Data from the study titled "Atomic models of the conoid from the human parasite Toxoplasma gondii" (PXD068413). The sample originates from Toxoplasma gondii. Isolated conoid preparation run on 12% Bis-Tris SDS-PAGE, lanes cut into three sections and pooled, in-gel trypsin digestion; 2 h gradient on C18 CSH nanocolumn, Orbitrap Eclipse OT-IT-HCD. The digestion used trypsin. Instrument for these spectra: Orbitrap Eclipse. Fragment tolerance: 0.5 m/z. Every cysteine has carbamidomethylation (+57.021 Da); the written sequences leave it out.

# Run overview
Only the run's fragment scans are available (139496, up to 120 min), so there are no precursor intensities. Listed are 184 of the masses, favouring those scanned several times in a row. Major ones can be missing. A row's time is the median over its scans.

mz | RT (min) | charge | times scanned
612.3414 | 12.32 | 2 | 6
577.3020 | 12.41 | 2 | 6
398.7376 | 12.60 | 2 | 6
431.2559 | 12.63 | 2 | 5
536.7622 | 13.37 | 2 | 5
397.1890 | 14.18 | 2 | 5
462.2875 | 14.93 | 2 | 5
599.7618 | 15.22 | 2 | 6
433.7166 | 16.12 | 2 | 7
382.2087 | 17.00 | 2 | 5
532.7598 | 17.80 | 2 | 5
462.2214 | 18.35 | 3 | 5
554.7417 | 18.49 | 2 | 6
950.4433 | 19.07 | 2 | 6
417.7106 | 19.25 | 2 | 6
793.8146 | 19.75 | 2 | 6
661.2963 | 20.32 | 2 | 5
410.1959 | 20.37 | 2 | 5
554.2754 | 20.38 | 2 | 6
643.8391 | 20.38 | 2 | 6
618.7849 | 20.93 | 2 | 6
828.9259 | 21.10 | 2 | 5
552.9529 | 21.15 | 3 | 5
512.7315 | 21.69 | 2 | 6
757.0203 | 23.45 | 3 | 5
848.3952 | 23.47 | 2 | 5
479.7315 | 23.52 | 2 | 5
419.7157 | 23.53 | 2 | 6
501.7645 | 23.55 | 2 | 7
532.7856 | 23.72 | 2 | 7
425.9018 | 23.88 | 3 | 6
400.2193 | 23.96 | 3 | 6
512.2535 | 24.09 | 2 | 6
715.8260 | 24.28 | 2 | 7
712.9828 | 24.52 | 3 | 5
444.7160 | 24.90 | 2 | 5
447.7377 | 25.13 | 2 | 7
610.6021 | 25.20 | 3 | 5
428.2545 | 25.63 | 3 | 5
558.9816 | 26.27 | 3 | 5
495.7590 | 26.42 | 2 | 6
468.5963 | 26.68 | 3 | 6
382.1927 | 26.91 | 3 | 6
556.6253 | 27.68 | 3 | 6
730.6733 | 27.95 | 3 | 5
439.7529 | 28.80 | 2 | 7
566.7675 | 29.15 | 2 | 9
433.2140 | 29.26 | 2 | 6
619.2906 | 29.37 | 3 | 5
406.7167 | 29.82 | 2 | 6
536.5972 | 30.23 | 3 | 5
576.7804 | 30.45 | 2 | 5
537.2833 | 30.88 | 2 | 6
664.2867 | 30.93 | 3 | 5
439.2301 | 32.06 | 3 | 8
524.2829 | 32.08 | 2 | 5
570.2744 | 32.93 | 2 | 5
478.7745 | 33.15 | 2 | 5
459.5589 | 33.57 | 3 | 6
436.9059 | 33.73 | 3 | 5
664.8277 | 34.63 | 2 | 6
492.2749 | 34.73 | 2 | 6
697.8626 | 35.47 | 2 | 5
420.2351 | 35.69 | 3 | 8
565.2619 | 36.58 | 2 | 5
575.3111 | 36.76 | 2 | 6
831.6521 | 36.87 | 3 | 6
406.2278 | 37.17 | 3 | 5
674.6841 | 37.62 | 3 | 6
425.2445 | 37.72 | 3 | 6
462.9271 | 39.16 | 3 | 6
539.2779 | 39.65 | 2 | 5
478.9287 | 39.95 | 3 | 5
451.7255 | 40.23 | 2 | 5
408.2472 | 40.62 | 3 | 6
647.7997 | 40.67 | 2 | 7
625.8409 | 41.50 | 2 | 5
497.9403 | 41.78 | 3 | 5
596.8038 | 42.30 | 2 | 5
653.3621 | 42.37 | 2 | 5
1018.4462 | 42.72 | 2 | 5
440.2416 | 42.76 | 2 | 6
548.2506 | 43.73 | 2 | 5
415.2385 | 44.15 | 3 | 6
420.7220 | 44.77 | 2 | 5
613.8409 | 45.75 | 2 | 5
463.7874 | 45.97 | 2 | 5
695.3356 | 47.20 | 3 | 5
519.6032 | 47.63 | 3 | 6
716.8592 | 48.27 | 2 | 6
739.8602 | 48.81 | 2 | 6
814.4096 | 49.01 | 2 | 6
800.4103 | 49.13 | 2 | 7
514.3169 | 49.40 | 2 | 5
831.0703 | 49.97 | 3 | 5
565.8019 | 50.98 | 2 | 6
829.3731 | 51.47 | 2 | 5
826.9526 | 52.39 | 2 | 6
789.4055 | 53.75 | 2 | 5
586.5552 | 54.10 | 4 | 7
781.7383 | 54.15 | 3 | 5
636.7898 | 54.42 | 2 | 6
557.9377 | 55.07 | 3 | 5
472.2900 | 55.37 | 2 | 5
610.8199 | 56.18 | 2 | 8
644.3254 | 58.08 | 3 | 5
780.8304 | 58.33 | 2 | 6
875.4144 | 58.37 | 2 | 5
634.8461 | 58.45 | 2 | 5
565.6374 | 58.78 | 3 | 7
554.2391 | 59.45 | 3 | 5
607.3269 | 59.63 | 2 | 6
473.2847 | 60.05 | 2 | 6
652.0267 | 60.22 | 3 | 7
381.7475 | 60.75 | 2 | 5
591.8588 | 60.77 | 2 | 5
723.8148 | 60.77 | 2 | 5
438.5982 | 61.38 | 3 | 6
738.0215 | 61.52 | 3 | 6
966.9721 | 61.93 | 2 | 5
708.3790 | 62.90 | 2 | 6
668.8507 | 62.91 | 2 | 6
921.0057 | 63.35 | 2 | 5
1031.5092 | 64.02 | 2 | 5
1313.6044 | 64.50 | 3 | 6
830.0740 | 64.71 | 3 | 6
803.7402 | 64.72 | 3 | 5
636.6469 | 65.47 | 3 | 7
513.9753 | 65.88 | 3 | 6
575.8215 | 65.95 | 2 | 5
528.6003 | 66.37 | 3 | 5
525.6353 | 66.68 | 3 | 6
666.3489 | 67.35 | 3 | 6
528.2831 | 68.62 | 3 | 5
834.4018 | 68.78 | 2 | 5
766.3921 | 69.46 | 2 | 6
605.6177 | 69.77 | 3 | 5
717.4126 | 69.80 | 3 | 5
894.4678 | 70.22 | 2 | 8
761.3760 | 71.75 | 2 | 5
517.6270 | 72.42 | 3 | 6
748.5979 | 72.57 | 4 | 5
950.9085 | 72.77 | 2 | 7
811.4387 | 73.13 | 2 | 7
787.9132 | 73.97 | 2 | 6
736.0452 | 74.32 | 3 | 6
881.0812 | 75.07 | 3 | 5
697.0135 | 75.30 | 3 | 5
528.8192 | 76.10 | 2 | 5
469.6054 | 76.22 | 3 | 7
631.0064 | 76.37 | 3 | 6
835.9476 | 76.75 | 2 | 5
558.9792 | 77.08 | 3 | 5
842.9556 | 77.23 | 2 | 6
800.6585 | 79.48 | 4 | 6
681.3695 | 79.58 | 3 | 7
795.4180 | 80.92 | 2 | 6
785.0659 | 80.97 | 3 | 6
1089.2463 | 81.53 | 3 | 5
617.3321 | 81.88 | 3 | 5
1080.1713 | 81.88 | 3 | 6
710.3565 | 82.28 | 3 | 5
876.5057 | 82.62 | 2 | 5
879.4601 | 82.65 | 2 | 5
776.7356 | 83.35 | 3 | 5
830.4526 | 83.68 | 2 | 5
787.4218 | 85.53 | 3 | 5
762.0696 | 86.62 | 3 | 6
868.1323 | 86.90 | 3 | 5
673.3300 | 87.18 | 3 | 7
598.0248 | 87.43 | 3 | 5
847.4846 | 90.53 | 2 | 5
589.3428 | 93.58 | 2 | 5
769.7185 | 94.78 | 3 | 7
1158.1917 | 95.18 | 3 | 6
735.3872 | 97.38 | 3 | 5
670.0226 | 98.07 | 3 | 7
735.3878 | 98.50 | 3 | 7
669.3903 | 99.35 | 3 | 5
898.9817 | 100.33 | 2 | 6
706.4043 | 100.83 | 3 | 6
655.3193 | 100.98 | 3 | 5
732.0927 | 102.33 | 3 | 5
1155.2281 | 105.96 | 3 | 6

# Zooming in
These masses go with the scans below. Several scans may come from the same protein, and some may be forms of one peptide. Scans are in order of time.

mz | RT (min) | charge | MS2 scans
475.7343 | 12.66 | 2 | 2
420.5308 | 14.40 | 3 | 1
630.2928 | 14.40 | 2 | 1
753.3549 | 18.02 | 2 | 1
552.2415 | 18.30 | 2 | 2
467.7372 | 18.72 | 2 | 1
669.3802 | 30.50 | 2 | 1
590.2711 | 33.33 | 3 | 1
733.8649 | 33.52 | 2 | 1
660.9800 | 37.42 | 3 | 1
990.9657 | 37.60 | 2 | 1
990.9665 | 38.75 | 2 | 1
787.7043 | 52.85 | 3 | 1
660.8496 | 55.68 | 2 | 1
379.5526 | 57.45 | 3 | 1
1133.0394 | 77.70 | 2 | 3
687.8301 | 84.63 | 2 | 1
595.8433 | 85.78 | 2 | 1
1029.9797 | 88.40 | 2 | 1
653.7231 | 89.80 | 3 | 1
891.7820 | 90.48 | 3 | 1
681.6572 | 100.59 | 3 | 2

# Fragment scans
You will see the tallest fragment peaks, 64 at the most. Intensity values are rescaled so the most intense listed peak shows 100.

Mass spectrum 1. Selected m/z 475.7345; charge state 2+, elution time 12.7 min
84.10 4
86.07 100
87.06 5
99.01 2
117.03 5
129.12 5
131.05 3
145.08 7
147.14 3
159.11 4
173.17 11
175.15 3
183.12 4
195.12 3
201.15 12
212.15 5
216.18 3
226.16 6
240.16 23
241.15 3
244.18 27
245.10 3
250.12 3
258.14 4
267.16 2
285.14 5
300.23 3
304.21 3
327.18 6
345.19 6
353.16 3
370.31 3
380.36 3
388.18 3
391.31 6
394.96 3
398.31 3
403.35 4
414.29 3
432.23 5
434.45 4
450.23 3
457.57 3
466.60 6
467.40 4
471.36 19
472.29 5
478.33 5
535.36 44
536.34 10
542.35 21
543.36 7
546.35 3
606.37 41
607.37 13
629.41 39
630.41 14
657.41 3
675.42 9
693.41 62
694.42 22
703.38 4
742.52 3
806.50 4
Peak identities:
86.07 imm L/I
693.41 y_7
535.36 y_5
606.37 y_6
244.18 y_2
240.16 b_3-18
694.42 y_7 isotope
542.35 b_7-18
607.37 y_6 isotope
536.34 y_5 isotope
675.42 y_7-18
145.08 b_2
543.36 b_7-18 isotope
327.18 b_4-18
345.19 b_4
391.31 y_3
129.12 y_1-18
478.33 y_4
806.50 y_8
258.14 b_3
147.14 y_1
398.31 b_5-18
Proposed peptide: GSLSAGSM[+15.9949]PK
Confidence in the match: 0.99
Source protein: Heat shock protein HSP28 (HSP28, S8F5A4)

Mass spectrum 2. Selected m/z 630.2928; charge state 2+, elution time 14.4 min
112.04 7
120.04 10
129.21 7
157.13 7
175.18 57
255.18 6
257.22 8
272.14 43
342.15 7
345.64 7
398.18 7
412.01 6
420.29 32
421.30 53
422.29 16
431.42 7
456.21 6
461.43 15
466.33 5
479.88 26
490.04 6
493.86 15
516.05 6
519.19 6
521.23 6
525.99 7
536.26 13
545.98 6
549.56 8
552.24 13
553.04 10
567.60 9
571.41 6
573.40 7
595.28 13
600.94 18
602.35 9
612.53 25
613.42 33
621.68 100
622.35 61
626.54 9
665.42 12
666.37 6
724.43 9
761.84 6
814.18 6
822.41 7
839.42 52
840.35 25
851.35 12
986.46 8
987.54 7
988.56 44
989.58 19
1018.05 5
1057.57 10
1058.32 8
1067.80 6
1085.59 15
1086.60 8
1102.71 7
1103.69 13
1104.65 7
Peak identities:
621.68 prec-18^2+
175.18 y_1
421.30 y_3
839.42 b_7
988.56 y_8
272.14 b_2
420.29 b_7^2+
840.35 b_7 isotope
989.58 y_8 isotope
422.29 y_3 isotope
493.86 b_8^2+
1085.59 b_9
595.28 b_5
1103.69 y_9
552.24 y_9^2+
536.26 y_4
851.35 y_7
665.42 y_5
120.04 imm F
1057.57 a_9
724.43 b_6
257.22 y_2-17
986.46 b_8
157.13 y_1-18
129.21 a_1
822.41 b_7-17
1104.65 y_9 isotope
255.18 b_2-17
519.19 y_4-17
666.37 y_5 isotope
466.33 b_4
Proposed peptide: RDHGEEDFVR
Confidence in the match: 0.99
Source protein: Heat shock protein HSP28 (HSP28, S8F5A4)

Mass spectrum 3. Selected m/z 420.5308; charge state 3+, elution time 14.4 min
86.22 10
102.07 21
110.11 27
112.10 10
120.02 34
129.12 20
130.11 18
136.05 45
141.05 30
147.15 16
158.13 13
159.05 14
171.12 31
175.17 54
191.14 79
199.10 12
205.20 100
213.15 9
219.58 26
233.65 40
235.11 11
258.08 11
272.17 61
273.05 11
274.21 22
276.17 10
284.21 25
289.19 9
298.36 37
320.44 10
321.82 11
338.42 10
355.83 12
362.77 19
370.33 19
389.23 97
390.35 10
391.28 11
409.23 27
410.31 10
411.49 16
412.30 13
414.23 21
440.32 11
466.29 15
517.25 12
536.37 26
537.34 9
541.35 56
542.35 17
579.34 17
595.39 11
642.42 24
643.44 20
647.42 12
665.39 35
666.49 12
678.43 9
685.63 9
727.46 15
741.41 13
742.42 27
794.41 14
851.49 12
Same neutral mass as scan 2, at another charge and at about the same time. Recurring here: that scan's b_2, b_4, b_5, y_1, y_4, y_5 and y_7.
Peak identities:
205.20 b_3^2+
272.17 b_2
175.17 y_1
233.65 b_4^2+
298.36 b_5^2+
665.39 y_5
120.02 imm F
110.11 imm H
409.23 b_3
536.37 y_4
274.21 y_2
129.12 a_1
466.29 b_4
794.41 y_6
158.13 y_1-17
851.49 y_7
666.49 y_5 isotope
595.39 b_5
410.31 b_3 isotope
537.34 y_4 isotope
Proposed peptide: RDHGEEDFVR
Confidence in the match: 0.99
Source protein: Heat shock protein HSP28 (HSP28, S8F5A4)

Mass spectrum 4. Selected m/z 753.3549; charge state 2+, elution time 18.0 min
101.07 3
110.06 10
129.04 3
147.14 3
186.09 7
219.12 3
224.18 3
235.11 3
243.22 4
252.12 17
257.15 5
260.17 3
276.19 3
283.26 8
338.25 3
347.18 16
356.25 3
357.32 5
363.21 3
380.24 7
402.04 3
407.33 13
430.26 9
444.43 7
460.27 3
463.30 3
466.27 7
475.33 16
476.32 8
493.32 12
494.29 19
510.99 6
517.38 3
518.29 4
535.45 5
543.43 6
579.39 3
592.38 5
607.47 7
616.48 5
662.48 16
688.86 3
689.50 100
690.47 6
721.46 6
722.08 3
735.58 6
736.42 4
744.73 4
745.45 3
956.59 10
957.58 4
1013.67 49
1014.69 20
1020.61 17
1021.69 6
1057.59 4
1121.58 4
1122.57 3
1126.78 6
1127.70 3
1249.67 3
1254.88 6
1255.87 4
Peak identities:
1020.61 y_10
186.09 b_2
1021.69 y_10 isotope
257.15 b_3
357.32 a_4
592.38 y_6
1121.58 y_11
1122.57 y_11 isotope
463.30 y_5
1249.67 y_12
Proposed peptide: NAAQTPM[+15.9949]AIEGGSSR
Confidence in the match: 0.90
Source protein: Heat shock protein HSP28 (HSP28, S8F5A4)

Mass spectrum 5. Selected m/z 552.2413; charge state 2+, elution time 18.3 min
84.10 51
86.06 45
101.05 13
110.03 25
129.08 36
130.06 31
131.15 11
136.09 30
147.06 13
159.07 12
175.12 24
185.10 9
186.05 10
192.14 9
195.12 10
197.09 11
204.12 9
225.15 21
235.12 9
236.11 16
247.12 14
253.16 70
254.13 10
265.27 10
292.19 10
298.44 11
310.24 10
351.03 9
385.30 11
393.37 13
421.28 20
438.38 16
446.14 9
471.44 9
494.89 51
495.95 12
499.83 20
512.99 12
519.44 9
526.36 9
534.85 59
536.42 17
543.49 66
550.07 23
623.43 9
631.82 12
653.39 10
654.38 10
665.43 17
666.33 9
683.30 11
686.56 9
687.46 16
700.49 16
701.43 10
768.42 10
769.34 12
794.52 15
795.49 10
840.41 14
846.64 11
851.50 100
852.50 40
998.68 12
Compared with scan 3, this peptide measures about 156.10 Da lighter. Recurring here: that scan's y_1, y_4, y_5, y_6 and y_7. Moved by the same mass: that scan's b_3 to 253.16 (b_2 here), b_4 to 310.24 (b_3 here).
Peak identities:
851.50 y_7
253.16 b_2
543.49 prec-18^2+
494.89 y_8^2+
852.50 y_7 isotope
110.03 imm H
175.12 y_1
225.15 a_2
421.28 y_3 or b_4-18
665.43 y_5
536.42 y_4
794.52 y_6
683.30 b_6
310.24 b_3
292.19 b_3-18
795.49 y_6 isotope
235.12 b_2-18
666.33 y_5 isotope
Proposed peptide: DHGEEDFVR
Confidence in the match: 0.99
Source protein: Heat shock protein HSP28 (HSP28, S8F5A4)

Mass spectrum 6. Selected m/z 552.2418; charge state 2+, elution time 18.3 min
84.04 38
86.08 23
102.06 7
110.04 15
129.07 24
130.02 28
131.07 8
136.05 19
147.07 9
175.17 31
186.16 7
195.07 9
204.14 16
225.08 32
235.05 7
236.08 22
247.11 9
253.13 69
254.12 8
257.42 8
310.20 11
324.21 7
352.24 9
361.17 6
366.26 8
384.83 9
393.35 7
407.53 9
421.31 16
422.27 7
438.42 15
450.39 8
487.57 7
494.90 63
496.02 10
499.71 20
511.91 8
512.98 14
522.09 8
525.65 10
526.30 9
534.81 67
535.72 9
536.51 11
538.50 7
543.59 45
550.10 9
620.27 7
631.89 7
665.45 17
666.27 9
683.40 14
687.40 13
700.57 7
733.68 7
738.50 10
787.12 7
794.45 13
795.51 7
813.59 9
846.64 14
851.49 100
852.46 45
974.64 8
Same precursor as scan 5 and at about the same time. Recurring here: that scan's b_2, b_3, b_6, y_1, y_5, y_6, y_7 and y_8^2+.
Peak identities:
851.49 y_7
253.13 b_2
494.90 y_8^2+
543.59 prec-18^2+
852.46 y_7 isotope
225.08 a_2
175.17 y_1
665.45 y_5
421.31 y_3
110.04 imm H
683.40 b_6
794.45 y_6
310.20 b_3
666.27 y_5 isotope
324.21 y_5-18^2+
795.51 y_6 isotope
235.05 b_2-18
Proposed peptide: DHGEEDFVR
Confidence in the match: 0.99
Source protein: Heat shock protein HSP28 (HSP28, S8F5A4)

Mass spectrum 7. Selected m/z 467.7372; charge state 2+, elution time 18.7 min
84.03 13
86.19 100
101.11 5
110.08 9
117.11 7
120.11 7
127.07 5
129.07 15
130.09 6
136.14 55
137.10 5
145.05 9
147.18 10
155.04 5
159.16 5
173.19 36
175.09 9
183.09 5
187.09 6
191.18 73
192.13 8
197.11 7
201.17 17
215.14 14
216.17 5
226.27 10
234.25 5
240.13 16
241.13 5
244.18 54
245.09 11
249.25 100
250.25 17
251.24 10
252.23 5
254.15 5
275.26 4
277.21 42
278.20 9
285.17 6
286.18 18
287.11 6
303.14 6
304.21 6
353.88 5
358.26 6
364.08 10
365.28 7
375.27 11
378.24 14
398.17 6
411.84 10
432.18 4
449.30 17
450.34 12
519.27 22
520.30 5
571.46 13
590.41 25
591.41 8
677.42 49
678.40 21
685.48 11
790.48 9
Against scan 1, the neutral mass is about 15.99 Da lighter. Recurring here: scan 1's b_2, y_1 and y_2. Moved by the same mass: that scan's y_3 to 375.27, y_5 to 519.27, y_6 to 590.41, y_7 to 677.42, y_8 to 790.48.
Peak identities:
86.19 imm L/I
244.18 y_2
677.42 y_7
590.41 y_6
519.27 y_5
678.40 y_7 isotope
240.13 b_3-18
129.07 y_1-18
375.27 y_3
226.27 y_2-18
147.18 y_1
790.48 y_8
145.05 b_2
591.41 y_6 isotope
117.11 a_2
358.26 y_3-17
398.17 b_5-18
520.30 y_5 isotope
127.07 b_2-18
Proposed peptide: GSLSAGSMPK
Confidence in the match: 0.99
Source protein: Heat shock protein HSP28 (HSP28, S8F5A4)

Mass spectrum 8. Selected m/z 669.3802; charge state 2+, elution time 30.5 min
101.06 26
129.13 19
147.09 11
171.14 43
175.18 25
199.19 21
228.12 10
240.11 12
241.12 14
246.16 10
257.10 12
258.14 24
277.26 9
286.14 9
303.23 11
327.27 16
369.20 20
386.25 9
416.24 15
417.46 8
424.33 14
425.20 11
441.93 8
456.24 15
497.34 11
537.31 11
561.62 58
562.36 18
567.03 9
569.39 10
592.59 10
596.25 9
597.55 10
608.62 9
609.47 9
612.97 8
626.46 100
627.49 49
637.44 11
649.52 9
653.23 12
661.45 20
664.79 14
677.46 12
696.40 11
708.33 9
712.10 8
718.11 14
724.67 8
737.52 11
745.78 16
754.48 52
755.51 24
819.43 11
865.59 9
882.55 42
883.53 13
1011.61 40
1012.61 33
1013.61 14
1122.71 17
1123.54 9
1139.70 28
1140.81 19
Peak identities:
626.46 y_5
754.48 y_6
627.49 y_5 isotope
171.14 a_2
882.55 y_7
1011.61 y_8
1139.70 y_9
175.18 y_1
755.51 y_6 isotope
199.19 b_2
1140.81 y_9 isotope
327.27 b_3
456.24 b_4
416.24 y_3
883.53 y_7 isotope
303.23 y_2
737.52 y_6-17
441.93 y_7^2+
Proposed peptide: VVQEQQPLLQR
Confidence in the match: 0.99
Source protein: Eukaryotic initiation factor-2B, epsilon subunit, putative (TGME49_272640, S8G9Z9)

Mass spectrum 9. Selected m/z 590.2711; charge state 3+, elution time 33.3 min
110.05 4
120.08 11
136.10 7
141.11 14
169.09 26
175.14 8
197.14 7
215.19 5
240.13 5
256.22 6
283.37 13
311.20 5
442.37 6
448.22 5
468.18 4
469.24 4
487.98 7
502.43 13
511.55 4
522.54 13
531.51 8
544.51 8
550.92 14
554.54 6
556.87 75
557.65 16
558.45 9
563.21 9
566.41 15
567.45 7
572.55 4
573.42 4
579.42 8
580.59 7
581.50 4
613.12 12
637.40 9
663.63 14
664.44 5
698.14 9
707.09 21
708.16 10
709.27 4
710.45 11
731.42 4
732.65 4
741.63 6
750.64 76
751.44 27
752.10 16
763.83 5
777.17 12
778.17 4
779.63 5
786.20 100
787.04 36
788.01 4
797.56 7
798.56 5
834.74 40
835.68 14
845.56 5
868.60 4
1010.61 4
Peak identities:
566.41 y_4
120.08 imm F
637.40 y_5
531.51 b_8^2+
175.14 y_1
136.10 imm Y
487.98 b_7^2+
567.45 y_4 isotope
448.22 b_3
311.20 b_2
469.24 y_3
110.05 imm H
Proposed peptide: FYHQHFNSAAPFM[+15.9949]R
Confidence in the match: 0.99
Source protein: Heat shock protein HSP28 (HSP28, S8F5A4)

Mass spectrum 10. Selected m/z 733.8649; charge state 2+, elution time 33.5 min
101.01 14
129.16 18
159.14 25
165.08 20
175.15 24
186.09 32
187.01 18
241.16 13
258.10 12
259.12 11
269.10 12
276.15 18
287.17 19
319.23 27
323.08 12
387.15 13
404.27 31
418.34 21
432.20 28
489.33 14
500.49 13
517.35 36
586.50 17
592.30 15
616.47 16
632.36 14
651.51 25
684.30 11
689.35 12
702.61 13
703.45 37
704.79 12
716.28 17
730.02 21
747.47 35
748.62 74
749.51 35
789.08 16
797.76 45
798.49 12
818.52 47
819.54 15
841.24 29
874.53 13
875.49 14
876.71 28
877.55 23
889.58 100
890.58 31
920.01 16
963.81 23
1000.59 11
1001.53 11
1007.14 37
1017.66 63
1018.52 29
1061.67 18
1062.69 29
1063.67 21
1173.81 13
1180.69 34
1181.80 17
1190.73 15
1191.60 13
Peak identities:
889.58 y_9
1017.66 y_10
818.52 y_8
703.45 y_7
517.35 y_5
1180.69 y_11
186.09 b_3
890.58 y_9 isotope
1018.52 y_10 isotope
432.20 b_5-18
319.23 y_3
175.15 y_1
418.34 y_4
287.17 b_4
129.16 b_2
1181.80 y_11 isotope
616.47 y_6
819.54 y_8 isotope
632.36 b_7-17
269.10 b_4-18
1000.59 y_10-17
Proposed peptide: GAGTYQADSVVVGSR
Confidence in the match: 0.99
Source protein: Eukaryotic initiation factor-2B, epsilon subunit, putative (TGME49_272640, S8G9Z9)

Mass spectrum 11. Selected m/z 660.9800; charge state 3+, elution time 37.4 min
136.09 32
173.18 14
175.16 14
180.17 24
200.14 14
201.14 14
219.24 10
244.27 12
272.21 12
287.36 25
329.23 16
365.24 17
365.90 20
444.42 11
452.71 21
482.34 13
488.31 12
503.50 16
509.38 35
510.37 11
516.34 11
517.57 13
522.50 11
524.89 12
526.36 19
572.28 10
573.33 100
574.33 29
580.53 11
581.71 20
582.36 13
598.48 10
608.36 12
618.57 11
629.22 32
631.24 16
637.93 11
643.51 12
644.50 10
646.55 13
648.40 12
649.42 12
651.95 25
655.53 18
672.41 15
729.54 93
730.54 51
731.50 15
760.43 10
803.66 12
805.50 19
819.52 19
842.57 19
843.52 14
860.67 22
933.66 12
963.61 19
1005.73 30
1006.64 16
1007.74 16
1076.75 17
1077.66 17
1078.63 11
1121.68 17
Peak identities:
573.33 y_5
574.33 y_5 isotope
287.36 y_5^2+
819.52 y_7 or b_7
329.23 y_3
672.41 y_6
175.16 y_1
646.55 b_12-18^2+
Proposed peptide: NPEVHELTGGQM[+15.9949]VPM[+15.9949]PGR
Confidence in the match: 0.99
Source protein: Heat shock protein HSP28 (HSP28, S8F5A4)

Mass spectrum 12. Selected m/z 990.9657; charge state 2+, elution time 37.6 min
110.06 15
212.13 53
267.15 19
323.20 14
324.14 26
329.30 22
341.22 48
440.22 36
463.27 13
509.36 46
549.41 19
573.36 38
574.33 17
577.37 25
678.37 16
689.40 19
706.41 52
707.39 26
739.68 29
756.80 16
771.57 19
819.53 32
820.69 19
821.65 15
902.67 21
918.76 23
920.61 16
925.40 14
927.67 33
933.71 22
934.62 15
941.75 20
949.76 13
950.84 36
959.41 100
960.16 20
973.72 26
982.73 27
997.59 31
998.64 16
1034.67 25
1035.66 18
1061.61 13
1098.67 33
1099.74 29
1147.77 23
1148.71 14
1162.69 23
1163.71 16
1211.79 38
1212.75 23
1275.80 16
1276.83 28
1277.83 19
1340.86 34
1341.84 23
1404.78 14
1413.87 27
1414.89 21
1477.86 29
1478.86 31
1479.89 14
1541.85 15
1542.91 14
Peak identities:
959.41 b_9-18
212.13 b_2
706.41 b_6
341.22 b_3
573.36 y_5
440.22 b_4
819.53 y_7 or b_7
324.14 b_3-17
707.39 b_6 isotope
1034.67 b_10
577.37 b_5
1162.69 y_11 or b_11
329.30 y_3
902.67 b_8-18
771.57 y_14^2+
689.40 b_6-17
549.41 a_5
1035.66 b_10 isotope
574.33 y_5 isotope
920.61 b_8
678.37 a_6
1275.80 y_12
110.06 imm H
1541.85 y_14
1542.91 y_14 isotope
323.20 b_3-18
1404.78 y_13
1061.61 y_10
Proposed peptide: NPEVHELTGGQM[+15.9949]VPM[+15.9949]PGR
Confidence in the match: 0.99
Source protein: Heat shock protein HSP28 (HSP28, S8F5A4)

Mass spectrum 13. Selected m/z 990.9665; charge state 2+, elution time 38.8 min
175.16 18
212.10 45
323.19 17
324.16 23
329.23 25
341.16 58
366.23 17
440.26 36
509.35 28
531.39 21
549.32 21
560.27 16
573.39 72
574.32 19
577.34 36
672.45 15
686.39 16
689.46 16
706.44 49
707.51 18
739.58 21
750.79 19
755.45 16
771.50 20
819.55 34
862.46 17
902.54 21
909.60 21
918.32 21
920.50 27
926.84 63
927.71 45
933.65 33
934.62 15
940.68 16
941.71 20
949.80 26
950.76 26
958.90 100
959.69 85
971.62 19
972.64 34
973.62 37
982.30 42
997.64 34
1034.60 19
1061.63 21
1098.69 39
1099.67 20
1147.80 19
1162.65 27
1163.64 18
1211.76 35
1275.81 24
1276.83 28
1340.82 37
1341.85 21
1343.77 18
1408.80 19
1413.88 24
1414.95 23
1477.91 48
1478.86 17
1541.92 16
Same neutral mass as scan 11, at another charge. The peaks in common include scan 11's y_1, y_3, y_5 and y_6.
Peak identities:
573.39 y_5
341.16 b_3
706.44 b_6
212.10 b_2
982.30 prec-18^2+
440.26 b_4
577.34 b_5
819.55 y_7 or b_7
1162.65 y_11 or b_11
920.50 b_8
329.23 y_3
1275.81 y_12
324.16 b_3-17
531.39 y_10^2+
902.54 b_8-18
549.32 a_5
1061.63 y_10
771.50 y_14^2+
1408.80 b_13
1034.60 b_10
574.32 y_5 isotope
707.51 b_6 isotope
175.16 y_1
323.19 b_3-18
689.46 b_6-17
560.27 b_5-17
1541.92 y_14
672.45 y_6
Proposed peptide: NPEVHELTGGQM[+15.9949]VPM[+15.9949]PGR
Confidence in the match: 0.99
Source protein: Heat shock protein HSP28 (HSP28, S8F5A4)

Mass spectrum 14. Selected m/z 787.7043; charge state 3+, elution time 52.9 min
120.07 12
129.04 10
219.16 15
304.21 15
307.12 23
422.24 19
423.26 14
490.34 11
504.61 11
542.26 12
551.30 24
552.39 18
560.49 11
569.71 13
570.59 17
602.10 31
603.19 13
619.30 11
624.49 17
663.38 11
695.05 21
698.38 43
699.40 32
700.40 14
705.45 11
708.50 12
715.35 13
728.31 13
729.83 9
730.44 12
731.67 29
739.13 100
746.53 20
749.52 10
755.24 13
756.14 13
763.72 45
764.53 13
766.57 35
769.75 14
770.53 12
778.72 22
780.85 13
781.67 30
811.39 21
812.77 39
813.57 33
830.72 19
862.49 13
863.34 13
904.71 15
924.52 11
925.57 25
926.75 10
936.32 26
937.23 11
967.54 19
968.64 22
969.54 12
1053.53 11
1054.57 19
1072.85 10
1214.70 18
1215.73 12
Peak identities:
763.72 y_13^2+
812.77 y_14^2+
602.10 y_10^2+
781.67 prec-18^3+
936.32 y_16^2+
695.05 y_12^2+
624.49 y_16^3+
862.49 y_15^2+
120.07 imm F
490.34 b_5
619.30 b_6-18
1072.85 y_19^2+
Proposed peptide: DTGSEFVVHADVPGM[+15.9949]DRENLR picked at isotope +1
Confidence in the match: 0.90
Source protein: Heat shock protein HSP28 (HSP28, S8F5A4)

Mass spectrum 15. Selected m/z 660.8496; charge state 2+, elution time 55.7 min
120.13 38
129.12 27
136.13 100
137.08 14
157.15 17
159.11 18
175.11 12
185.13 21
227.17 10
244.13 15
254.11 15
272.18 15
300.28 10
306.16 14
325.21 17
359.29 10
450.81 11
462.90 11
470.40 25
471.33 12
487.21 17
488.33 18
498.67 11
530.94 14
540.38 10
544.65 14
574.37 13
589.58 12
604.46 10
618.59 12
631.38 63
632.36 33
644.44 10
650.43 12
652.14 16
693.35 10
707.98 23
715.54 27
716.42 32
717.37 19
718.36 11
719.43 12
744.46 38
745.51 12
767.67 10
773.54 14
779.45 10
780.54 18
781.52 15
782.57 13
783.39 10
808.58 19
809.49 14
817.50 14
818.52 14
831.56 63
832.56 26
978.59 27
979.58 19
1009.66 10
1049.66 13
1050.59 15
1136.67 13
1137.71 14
Peak identities:
631.38 y_7
831.56 y_9
744.46 y_8
120.13 imm F
632.36 y_7 isotope
978.59 y_10
832.56 y_9 isotope
185.13 b_2
979.58 y_10 isotope
157.15 a_2 or y_1-18
487.21 y_5
325.21 b_4-18
652.14 prec-18^2+
254.11 b_3-18
244.13 a_3
272.18 b_3
1136.67 y_12
574.37 y_6
1049.66 y_11
719.43 a_8
175.11 y_1
745.51 y_8 isotope
Proposed peptide: ALSAFSLGSPGSAR
Confidence in the match: 0.99
Source protein: Eukaryotic initiation factor-2B, epsilon subunit, putative (TGME49_272640, S8G9Z9)

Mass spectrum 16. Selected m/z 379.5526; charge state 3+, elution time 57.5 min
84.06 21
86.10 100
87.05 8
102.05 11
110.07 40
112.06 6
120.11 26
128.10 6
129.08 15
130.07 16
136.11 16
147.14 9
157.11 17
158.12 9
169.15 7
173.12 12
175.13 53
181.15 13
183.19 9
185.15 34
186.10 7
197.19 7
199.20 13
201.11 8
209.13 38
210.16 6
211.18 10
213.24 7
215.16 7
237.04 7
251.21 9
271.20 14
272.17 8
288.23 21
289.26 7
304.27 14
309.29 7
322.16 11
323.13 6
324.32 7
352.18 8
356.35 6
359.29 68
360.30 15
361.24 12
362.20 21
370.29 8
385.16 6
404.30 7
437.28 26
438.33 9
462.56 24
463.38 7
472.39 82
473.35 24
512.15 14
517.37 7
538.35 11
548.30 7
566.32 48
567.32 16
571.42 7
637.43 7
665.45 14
Peak identities:
86.10 imm L/I
472.39 y_4
359.29 y_3
175.13 y_1
566.32 b_5
110.07 imm H
209.13 b_2
437.28 b_4
473.35 y_4 isotope
288.23 y_2
157.11 y_1-18
567.32 b_5 isotope
360.30 y_3 isotope
665.45 b_6
304.27 b_3-18
271.20 y_2-17
181.15 a_2
322.16 b_3
438.33 b_4 isotope
571.42 y_5
548.30 b_5-18
Proposed peptide: HALDEVLALR
Confidence in the match: 0.99
Source protein: Nucleolar protein 5, putative (TGME49_205510, S8F8S4)

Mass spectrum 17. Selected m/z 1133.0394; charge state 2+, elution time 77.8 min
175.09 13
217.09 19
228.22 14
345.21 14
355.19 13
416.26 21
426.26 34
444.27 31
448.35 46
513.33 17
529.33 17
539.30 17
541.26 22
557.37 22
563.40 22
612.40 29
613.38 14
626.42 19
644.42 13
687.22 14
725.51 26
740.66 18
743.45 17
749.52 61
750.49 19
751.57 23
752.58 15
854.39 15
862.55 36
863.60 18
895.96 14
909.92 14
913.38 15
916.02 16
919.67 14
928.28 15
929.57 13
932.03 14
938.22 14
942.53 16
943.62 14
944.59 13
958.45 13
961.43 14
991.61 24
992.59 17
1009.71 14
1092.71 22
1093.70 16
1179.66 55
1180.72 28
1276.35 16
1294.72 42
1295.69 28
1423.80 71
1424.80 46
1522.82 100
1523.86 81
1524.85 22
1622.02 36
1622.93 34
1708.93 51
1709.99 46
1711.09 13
Peak identities:
1522.82 y_14
1523.86 y_14 isotope
1423.80 y_13
749.52 y_7
1179.66 y_11
1708.93 y_16
448.35 y_4
1709.99 y_16 isotope
1424.80 y_13 isotope
1294.72 y_12
862.55 y_8
1622.02 y_15
426.26 b_5-18
1622.93 y_15 isotope
444.27 b_5
1295.69 y_12 isotope
1180.72 y_11 isotope
725.51 b_8-18
991.61 y_9
557.37 b_6
1092.71 y_10
563.40 y_5
416.26 a_5
626.42 b_7-18
750.49 y_7 isotope
217.09 b_2
863.60 y_8 isotope
743.45 b_8
992.59 y_9 isotope
529.33 a_6
1093.70 y_10 isotope
345.21 a_4
938.22 y_18-18^2+
644.42 b_7
355.19 b_4-18
Proposed peptide: SEVGALSVVEDSTEIGEDSSVR
Confidence in the match: 0.99
Source protein: Eukaryotic initiation factor-2B, epsilon subunit, putative (TGME49_272640, S8G9Z9)

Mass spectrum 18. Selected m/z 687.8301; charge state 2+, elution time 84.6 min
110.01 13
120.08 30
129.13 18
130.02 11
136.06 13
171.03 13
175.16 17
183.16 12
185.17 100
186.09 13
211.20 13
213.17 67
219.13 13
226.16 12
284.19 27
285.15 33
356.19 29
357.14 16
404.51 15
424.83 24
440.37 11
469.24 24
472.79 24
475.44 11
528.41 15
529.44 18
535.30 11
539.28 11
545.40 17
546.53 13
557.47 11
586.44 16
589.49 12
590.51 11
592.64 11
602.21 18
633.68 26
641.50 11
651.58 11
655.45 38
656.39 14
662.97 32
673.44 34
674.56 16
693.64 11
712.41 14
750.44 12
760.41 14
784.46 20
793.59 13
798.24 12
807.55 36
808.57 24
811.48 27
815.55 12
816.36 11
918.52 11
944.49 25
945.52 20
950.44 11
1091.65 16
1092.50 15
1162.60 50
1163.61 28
Peak identities:
185.17 a_2
213.17 b_2
1162.60 y_9
655.45 y_5
285.15 y_2
120.08 imm F
356.19 y_3
1163.61 y_9 isotope
284.19 b_3
944.49 y_7
469.24 y_4
472.79 y_7^2+
784.46 y_6
656.39 y_5 isotope
110.01 imm H
Proposed peptide: LVAFCEWLAHE
Confidence in the match: 0.99
Source protein: Eukaryotic initiation factor-2B, epsilon subunit, putative (TGME49_272640, S8G9Z9)

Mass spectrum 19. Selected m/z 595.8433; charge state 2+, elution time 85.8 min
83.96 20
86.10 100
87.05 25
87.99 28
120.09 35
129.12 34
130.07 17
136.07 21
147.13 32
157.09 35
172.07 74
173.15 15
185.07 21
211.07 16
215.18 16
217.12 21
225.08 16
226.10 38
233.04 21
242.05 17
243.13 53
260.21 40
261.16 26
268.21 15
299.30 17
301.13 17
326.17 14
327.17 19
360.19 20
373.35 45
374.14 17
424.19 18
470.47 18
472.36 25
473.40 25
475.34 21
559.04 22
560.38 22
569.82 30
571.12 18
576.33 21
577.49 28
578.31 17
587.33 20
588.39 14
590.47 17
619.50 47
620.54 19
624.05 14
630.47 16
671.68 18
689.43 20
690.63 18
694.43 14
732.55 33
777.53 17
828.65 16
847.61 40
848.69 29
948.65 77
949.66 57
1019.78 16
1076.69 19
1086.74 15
Peak identities:
86.10 imm L/I
948.65 y_8
172.07 b_2
949.66 y_8 isotope
243.13 b_3
619.50 y_5
373.35 y_3
260.21 y_2
847.61 y_7
226.10 b_3-17
120.09 imm F
129.12 y_1-18
732.55 y_6
147.13 y_1
472.36 y_4
620.54 y_5 isotope
1076.69 y_10
327.17 b_4-17
225.08 b_3-18
1019.78 y_9
215.18 a_3
326.17 b_4-18
Proposed peptide: NGATDIFVLLK
Confidence in the match: 0.99
Source protein: Eukaryotic initiation factor-2B, epsilon subunit, putative (TGME49_272640, S8G9Z9)

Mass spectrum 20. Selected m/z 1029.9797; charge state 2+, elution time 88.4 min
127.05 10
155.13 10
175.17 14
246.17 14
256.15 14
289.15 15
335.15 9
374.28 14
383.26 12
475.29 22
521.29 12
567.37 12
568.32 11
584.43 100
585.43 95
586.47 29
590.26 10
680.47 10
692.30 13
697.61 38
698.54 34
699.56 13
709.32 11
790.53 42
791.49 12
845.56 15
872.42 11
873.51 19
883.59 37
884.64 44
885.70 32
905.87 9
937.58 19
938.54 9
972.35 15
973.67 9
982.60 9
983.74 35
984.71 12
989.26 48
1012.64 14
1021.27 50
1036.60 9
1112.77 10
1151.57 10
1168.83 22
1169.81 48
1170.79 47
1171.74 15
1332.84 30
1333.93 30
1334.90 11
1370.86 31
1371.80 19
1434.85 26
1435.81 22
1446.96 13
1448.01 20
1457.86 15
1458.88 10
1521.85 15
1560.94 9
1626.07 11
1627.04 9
Peak identities:
1021.27 prec-18^2+
790.53 y_7
1434.85 y_12
475.29 y_4
1435.81 y_12 isotope
937.58 y_8
1521.85 y_13
289.15 y_3
845.56 y_15^2+
175.17 y_1
521.29 b_6-17
791.49 y_7 isotope
1151.57 y_10
938.54 y_8 isotope
1036.60 y_9
Proposed peptide: QGPSPASPWDVM[+15.9949]PFAWGGR
Confidence in the match: 0.90
Source protein: Heat shock protein HSP28 (HSP28, S8F5A4)

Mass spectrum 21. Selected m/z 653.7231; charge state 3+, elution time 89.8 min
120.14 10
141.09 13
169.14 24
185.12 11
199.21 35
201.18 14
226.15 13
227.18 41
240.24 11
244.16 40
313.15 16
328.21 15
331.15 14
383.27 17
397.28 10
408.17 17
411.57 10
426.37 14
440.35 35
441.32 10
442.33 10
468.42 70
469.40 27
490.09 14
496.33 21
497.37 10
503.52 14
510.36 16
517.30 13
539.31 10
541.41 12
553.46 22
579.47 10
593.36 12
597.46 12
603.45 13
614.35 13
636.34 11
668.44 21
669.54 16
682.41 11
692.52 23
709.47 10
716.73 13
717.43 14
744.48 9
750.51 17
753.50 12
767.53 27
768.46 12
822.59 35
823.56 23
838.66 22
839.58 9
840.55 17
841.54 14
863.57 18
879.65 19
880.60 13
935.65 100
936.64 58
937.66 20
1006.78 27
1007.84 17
Peak identities:
935.65 y_9
468.42 b_10-18^2+ or y_9^2+
936.64 y_9 isotope
227.18 b_2
244.16 y_2
440.35 y_4
199.21 a_2
822.59 b_9-18
767.53 y_7
823.56 b_9-18 isotope
838.66 y_8
553.46 y_5
668.44 y_6
840.55 b_9
750.51 y_7-17
510.36 b_5-18
716.73 y_15^2+
768.46 y_7 isotope
753.50 b_8
682.41 b_7
839.58 y_8 isotope
Proposed peptide: ILLTSPGASIAPAVDLPVPK
Confidence in the match: 0.99
Source protein: Eukaryotic initiation factor-2B, epsilon subunit, putative (TGME49_272640, S8G9Z9)

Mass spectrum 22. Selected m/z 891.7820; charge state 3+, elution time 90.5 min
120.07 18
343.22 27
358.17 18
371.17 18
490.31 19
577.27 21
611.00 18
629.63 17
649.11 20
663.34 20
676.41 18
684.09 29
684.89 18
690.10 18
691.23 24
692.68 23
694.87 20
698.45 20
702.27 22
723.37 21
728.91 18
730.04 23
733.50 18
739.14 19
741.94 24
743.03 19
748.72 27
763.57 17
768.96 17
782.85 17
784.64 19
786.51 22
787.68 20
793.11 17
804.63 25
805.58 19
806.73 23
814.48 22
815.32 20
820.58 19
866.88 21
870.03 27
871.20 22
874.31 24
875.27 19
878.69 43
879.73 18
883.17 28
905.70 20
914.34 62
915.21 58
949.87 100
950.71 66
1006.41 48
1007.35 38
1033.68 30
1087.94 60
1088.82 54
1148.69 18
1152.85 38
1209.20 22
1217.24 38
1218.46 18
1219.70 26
Peak identities:
949.87 y_17^2+
914.34 y_16^2+
1087.94 y_19^2+
1006.41 y_18^2+
878.69 y_15^2+
1033.68 y_9
684.09 y_12^2+
343.22 y_3
1219.70 y_11
804.63 y_7
814.48 y_14^2+
786.51 y_7-18
577.27 y_5
663.34 b_6
905.70 y_8 or y_16-17^2+
490.31 y_4
1148.69 y_10
120.07 imm F
371.17 b_4
763.57 b_14^2+
Proposed peptide: AAVEEYLAAQNFFADKTNLSFPAR
Confidence in the match: 0.99
Source protein: Eukaryotic initiation factor-2B, epsilon subunit, putative (TGME49_272640, S8G9Z9)

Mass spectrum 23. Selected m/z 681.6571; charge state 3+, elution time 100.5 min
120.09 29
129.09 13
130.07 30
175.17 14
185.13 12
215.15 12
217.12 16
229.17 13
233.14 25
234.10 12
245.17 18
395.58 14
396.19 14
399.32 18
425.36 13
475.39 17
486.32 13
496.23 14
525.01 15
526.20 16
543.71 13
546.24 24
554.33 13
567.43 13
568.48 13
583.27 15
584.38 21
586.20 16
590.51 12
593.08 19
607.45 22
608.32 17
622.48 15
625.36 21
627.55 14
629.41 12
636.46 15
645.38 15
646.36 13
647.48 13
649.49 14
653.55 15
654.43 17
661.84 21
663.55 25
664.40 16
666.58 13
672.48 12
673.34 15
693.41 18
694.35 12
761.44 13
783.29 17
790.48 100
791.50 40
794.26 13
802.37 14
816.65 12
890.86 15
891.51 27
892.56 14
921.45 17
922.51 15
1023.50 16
Against scan 20, the neutral mass is about 16.00 Da lighter. Shared peaks include that scan's y_1, y_4 and y_7. Shifted by that mass: scan 20's y_8 to 921.45.
Peak identities:
790.48 y_7
791.50 y_7 isotope
120.09 imm F
546.24 y_5
625.36 b_7
693.41 y_6
475.39 y_4
921.45 y_8
1023.50 b_10
627.55 b_12^2+
175.17 y_1
215.15 y_2-17
Proposed peptide: QGPSPASPWDVMPFAWGGR
Confidence in the match: 0.99
Source protein: Heat shock protein HSP28 (HSP28, S8F5A4)

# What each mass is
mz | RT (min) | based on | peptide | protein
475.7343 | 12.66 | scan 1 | GSLSAGSM[+15.9949]PK | HSP28
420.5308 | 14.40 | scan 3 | RDHGEEDFVR | HSP28
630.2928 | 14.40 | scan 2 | RDHGEEDFVR | HSP28
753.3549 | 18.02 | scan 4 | NAAQTPM[+15.9949]AIEGGSSR | HSP28
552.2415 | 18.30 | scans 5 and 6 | DHGEEDFVR | HSP28
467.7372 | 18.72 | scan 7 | GSLSAGSMPK | HSP28
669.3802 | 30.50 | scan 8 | VVQEQQPLLQR | Eukaryotic initiation factor-2B, epsilon subunit, putative (S8G9Z9)
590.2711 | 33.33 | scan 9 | FYHQHFNSAAPFM[+15.9949]R | HSP28
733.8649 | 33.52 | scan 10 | GAGTYQADSVVVGSR | Eukaryotic initiation factor-2B, epsilon subunit, putative (S8G9Z9)
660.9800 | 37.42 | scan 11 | NPEVHELTGGQM[+15.9949]VPM[+15.9949]PGR | HSP28
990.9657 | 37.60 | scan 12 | NPEVHELTGGQM[+15.9949]VPM[+15.9949]PGR | HSP28
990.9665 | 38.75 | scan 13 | NPEVHELTGGQM[+15.9949]VPM[+15.9949]PGR | HSP28
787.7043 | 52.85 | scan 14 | DTGSEFVVHADVPGM[+15.9949]DRENLR picked at isotope +1 | HSP28
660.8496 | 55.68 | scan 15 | ALSAFSLGSPGSAR | Eukaryotic initiation factor-2B, epsilon subunit, putative (S8G9Z9)
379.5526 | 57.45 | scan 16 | HALDEVLALR | Nucleolar protein 5, putative (S8F8S4)
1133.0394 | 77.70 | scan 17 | SEVGALSVVEDSTEIGEDSSVR | Eukaryotic initiation factor-2B, epsilon subunit, putative (S8G9Z9)
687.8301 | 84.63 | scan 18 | LVAFCEWLAHE | Eukaryotic initiation factor-2B, epsilon subunit, putative (S8G9Z9)
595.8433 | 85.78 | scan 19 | NGATDIFVLLK | Eukaryotic initiation factor-2B, epsilon subunit, putative (S8G9Z9)
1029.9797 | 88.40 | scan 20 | QGPSPASPWDVM[+15.9949]PFAWGGR | HSP28
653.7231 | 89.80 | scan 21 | ILLTSPGASIAPAVDLPVPK | Eukaryotic initiation factor-2B, epsilon subunit, putative (S8G9Z9)
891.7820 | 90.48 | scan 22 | AAVEEYLAAQNFFADKTNLSFPAR | Eukaryotic initiation factor-2B, epsilon subunit, putative (S8G9Z9)
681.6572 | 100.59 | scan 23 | QGPSPASPWDVMPFAWGGR | HSP28

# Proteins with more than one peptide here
- Scans 1, 2, 3, 4, 5, 6, 7, 9, 11, 12, 13, 14, 20 and 23: 8 peptides of Heat shock protein HSP28 (HSP28, S8F5A4). These scans cover residues 28-37, 74-87, 110-171 and 176-196 of its 276 residues.
- Scans 8, 10, 15, 17, 18, 19, 21 and 22: 8 peptides of Eukaryotic initiation factor-2B, epsilon subunit, putative (TGME49_272640, S8G9Z9). These scans cover residues 47-60, 160-170, 181-191, 441-477, 598-617, 685-708 and 848-858 of its 858 residues.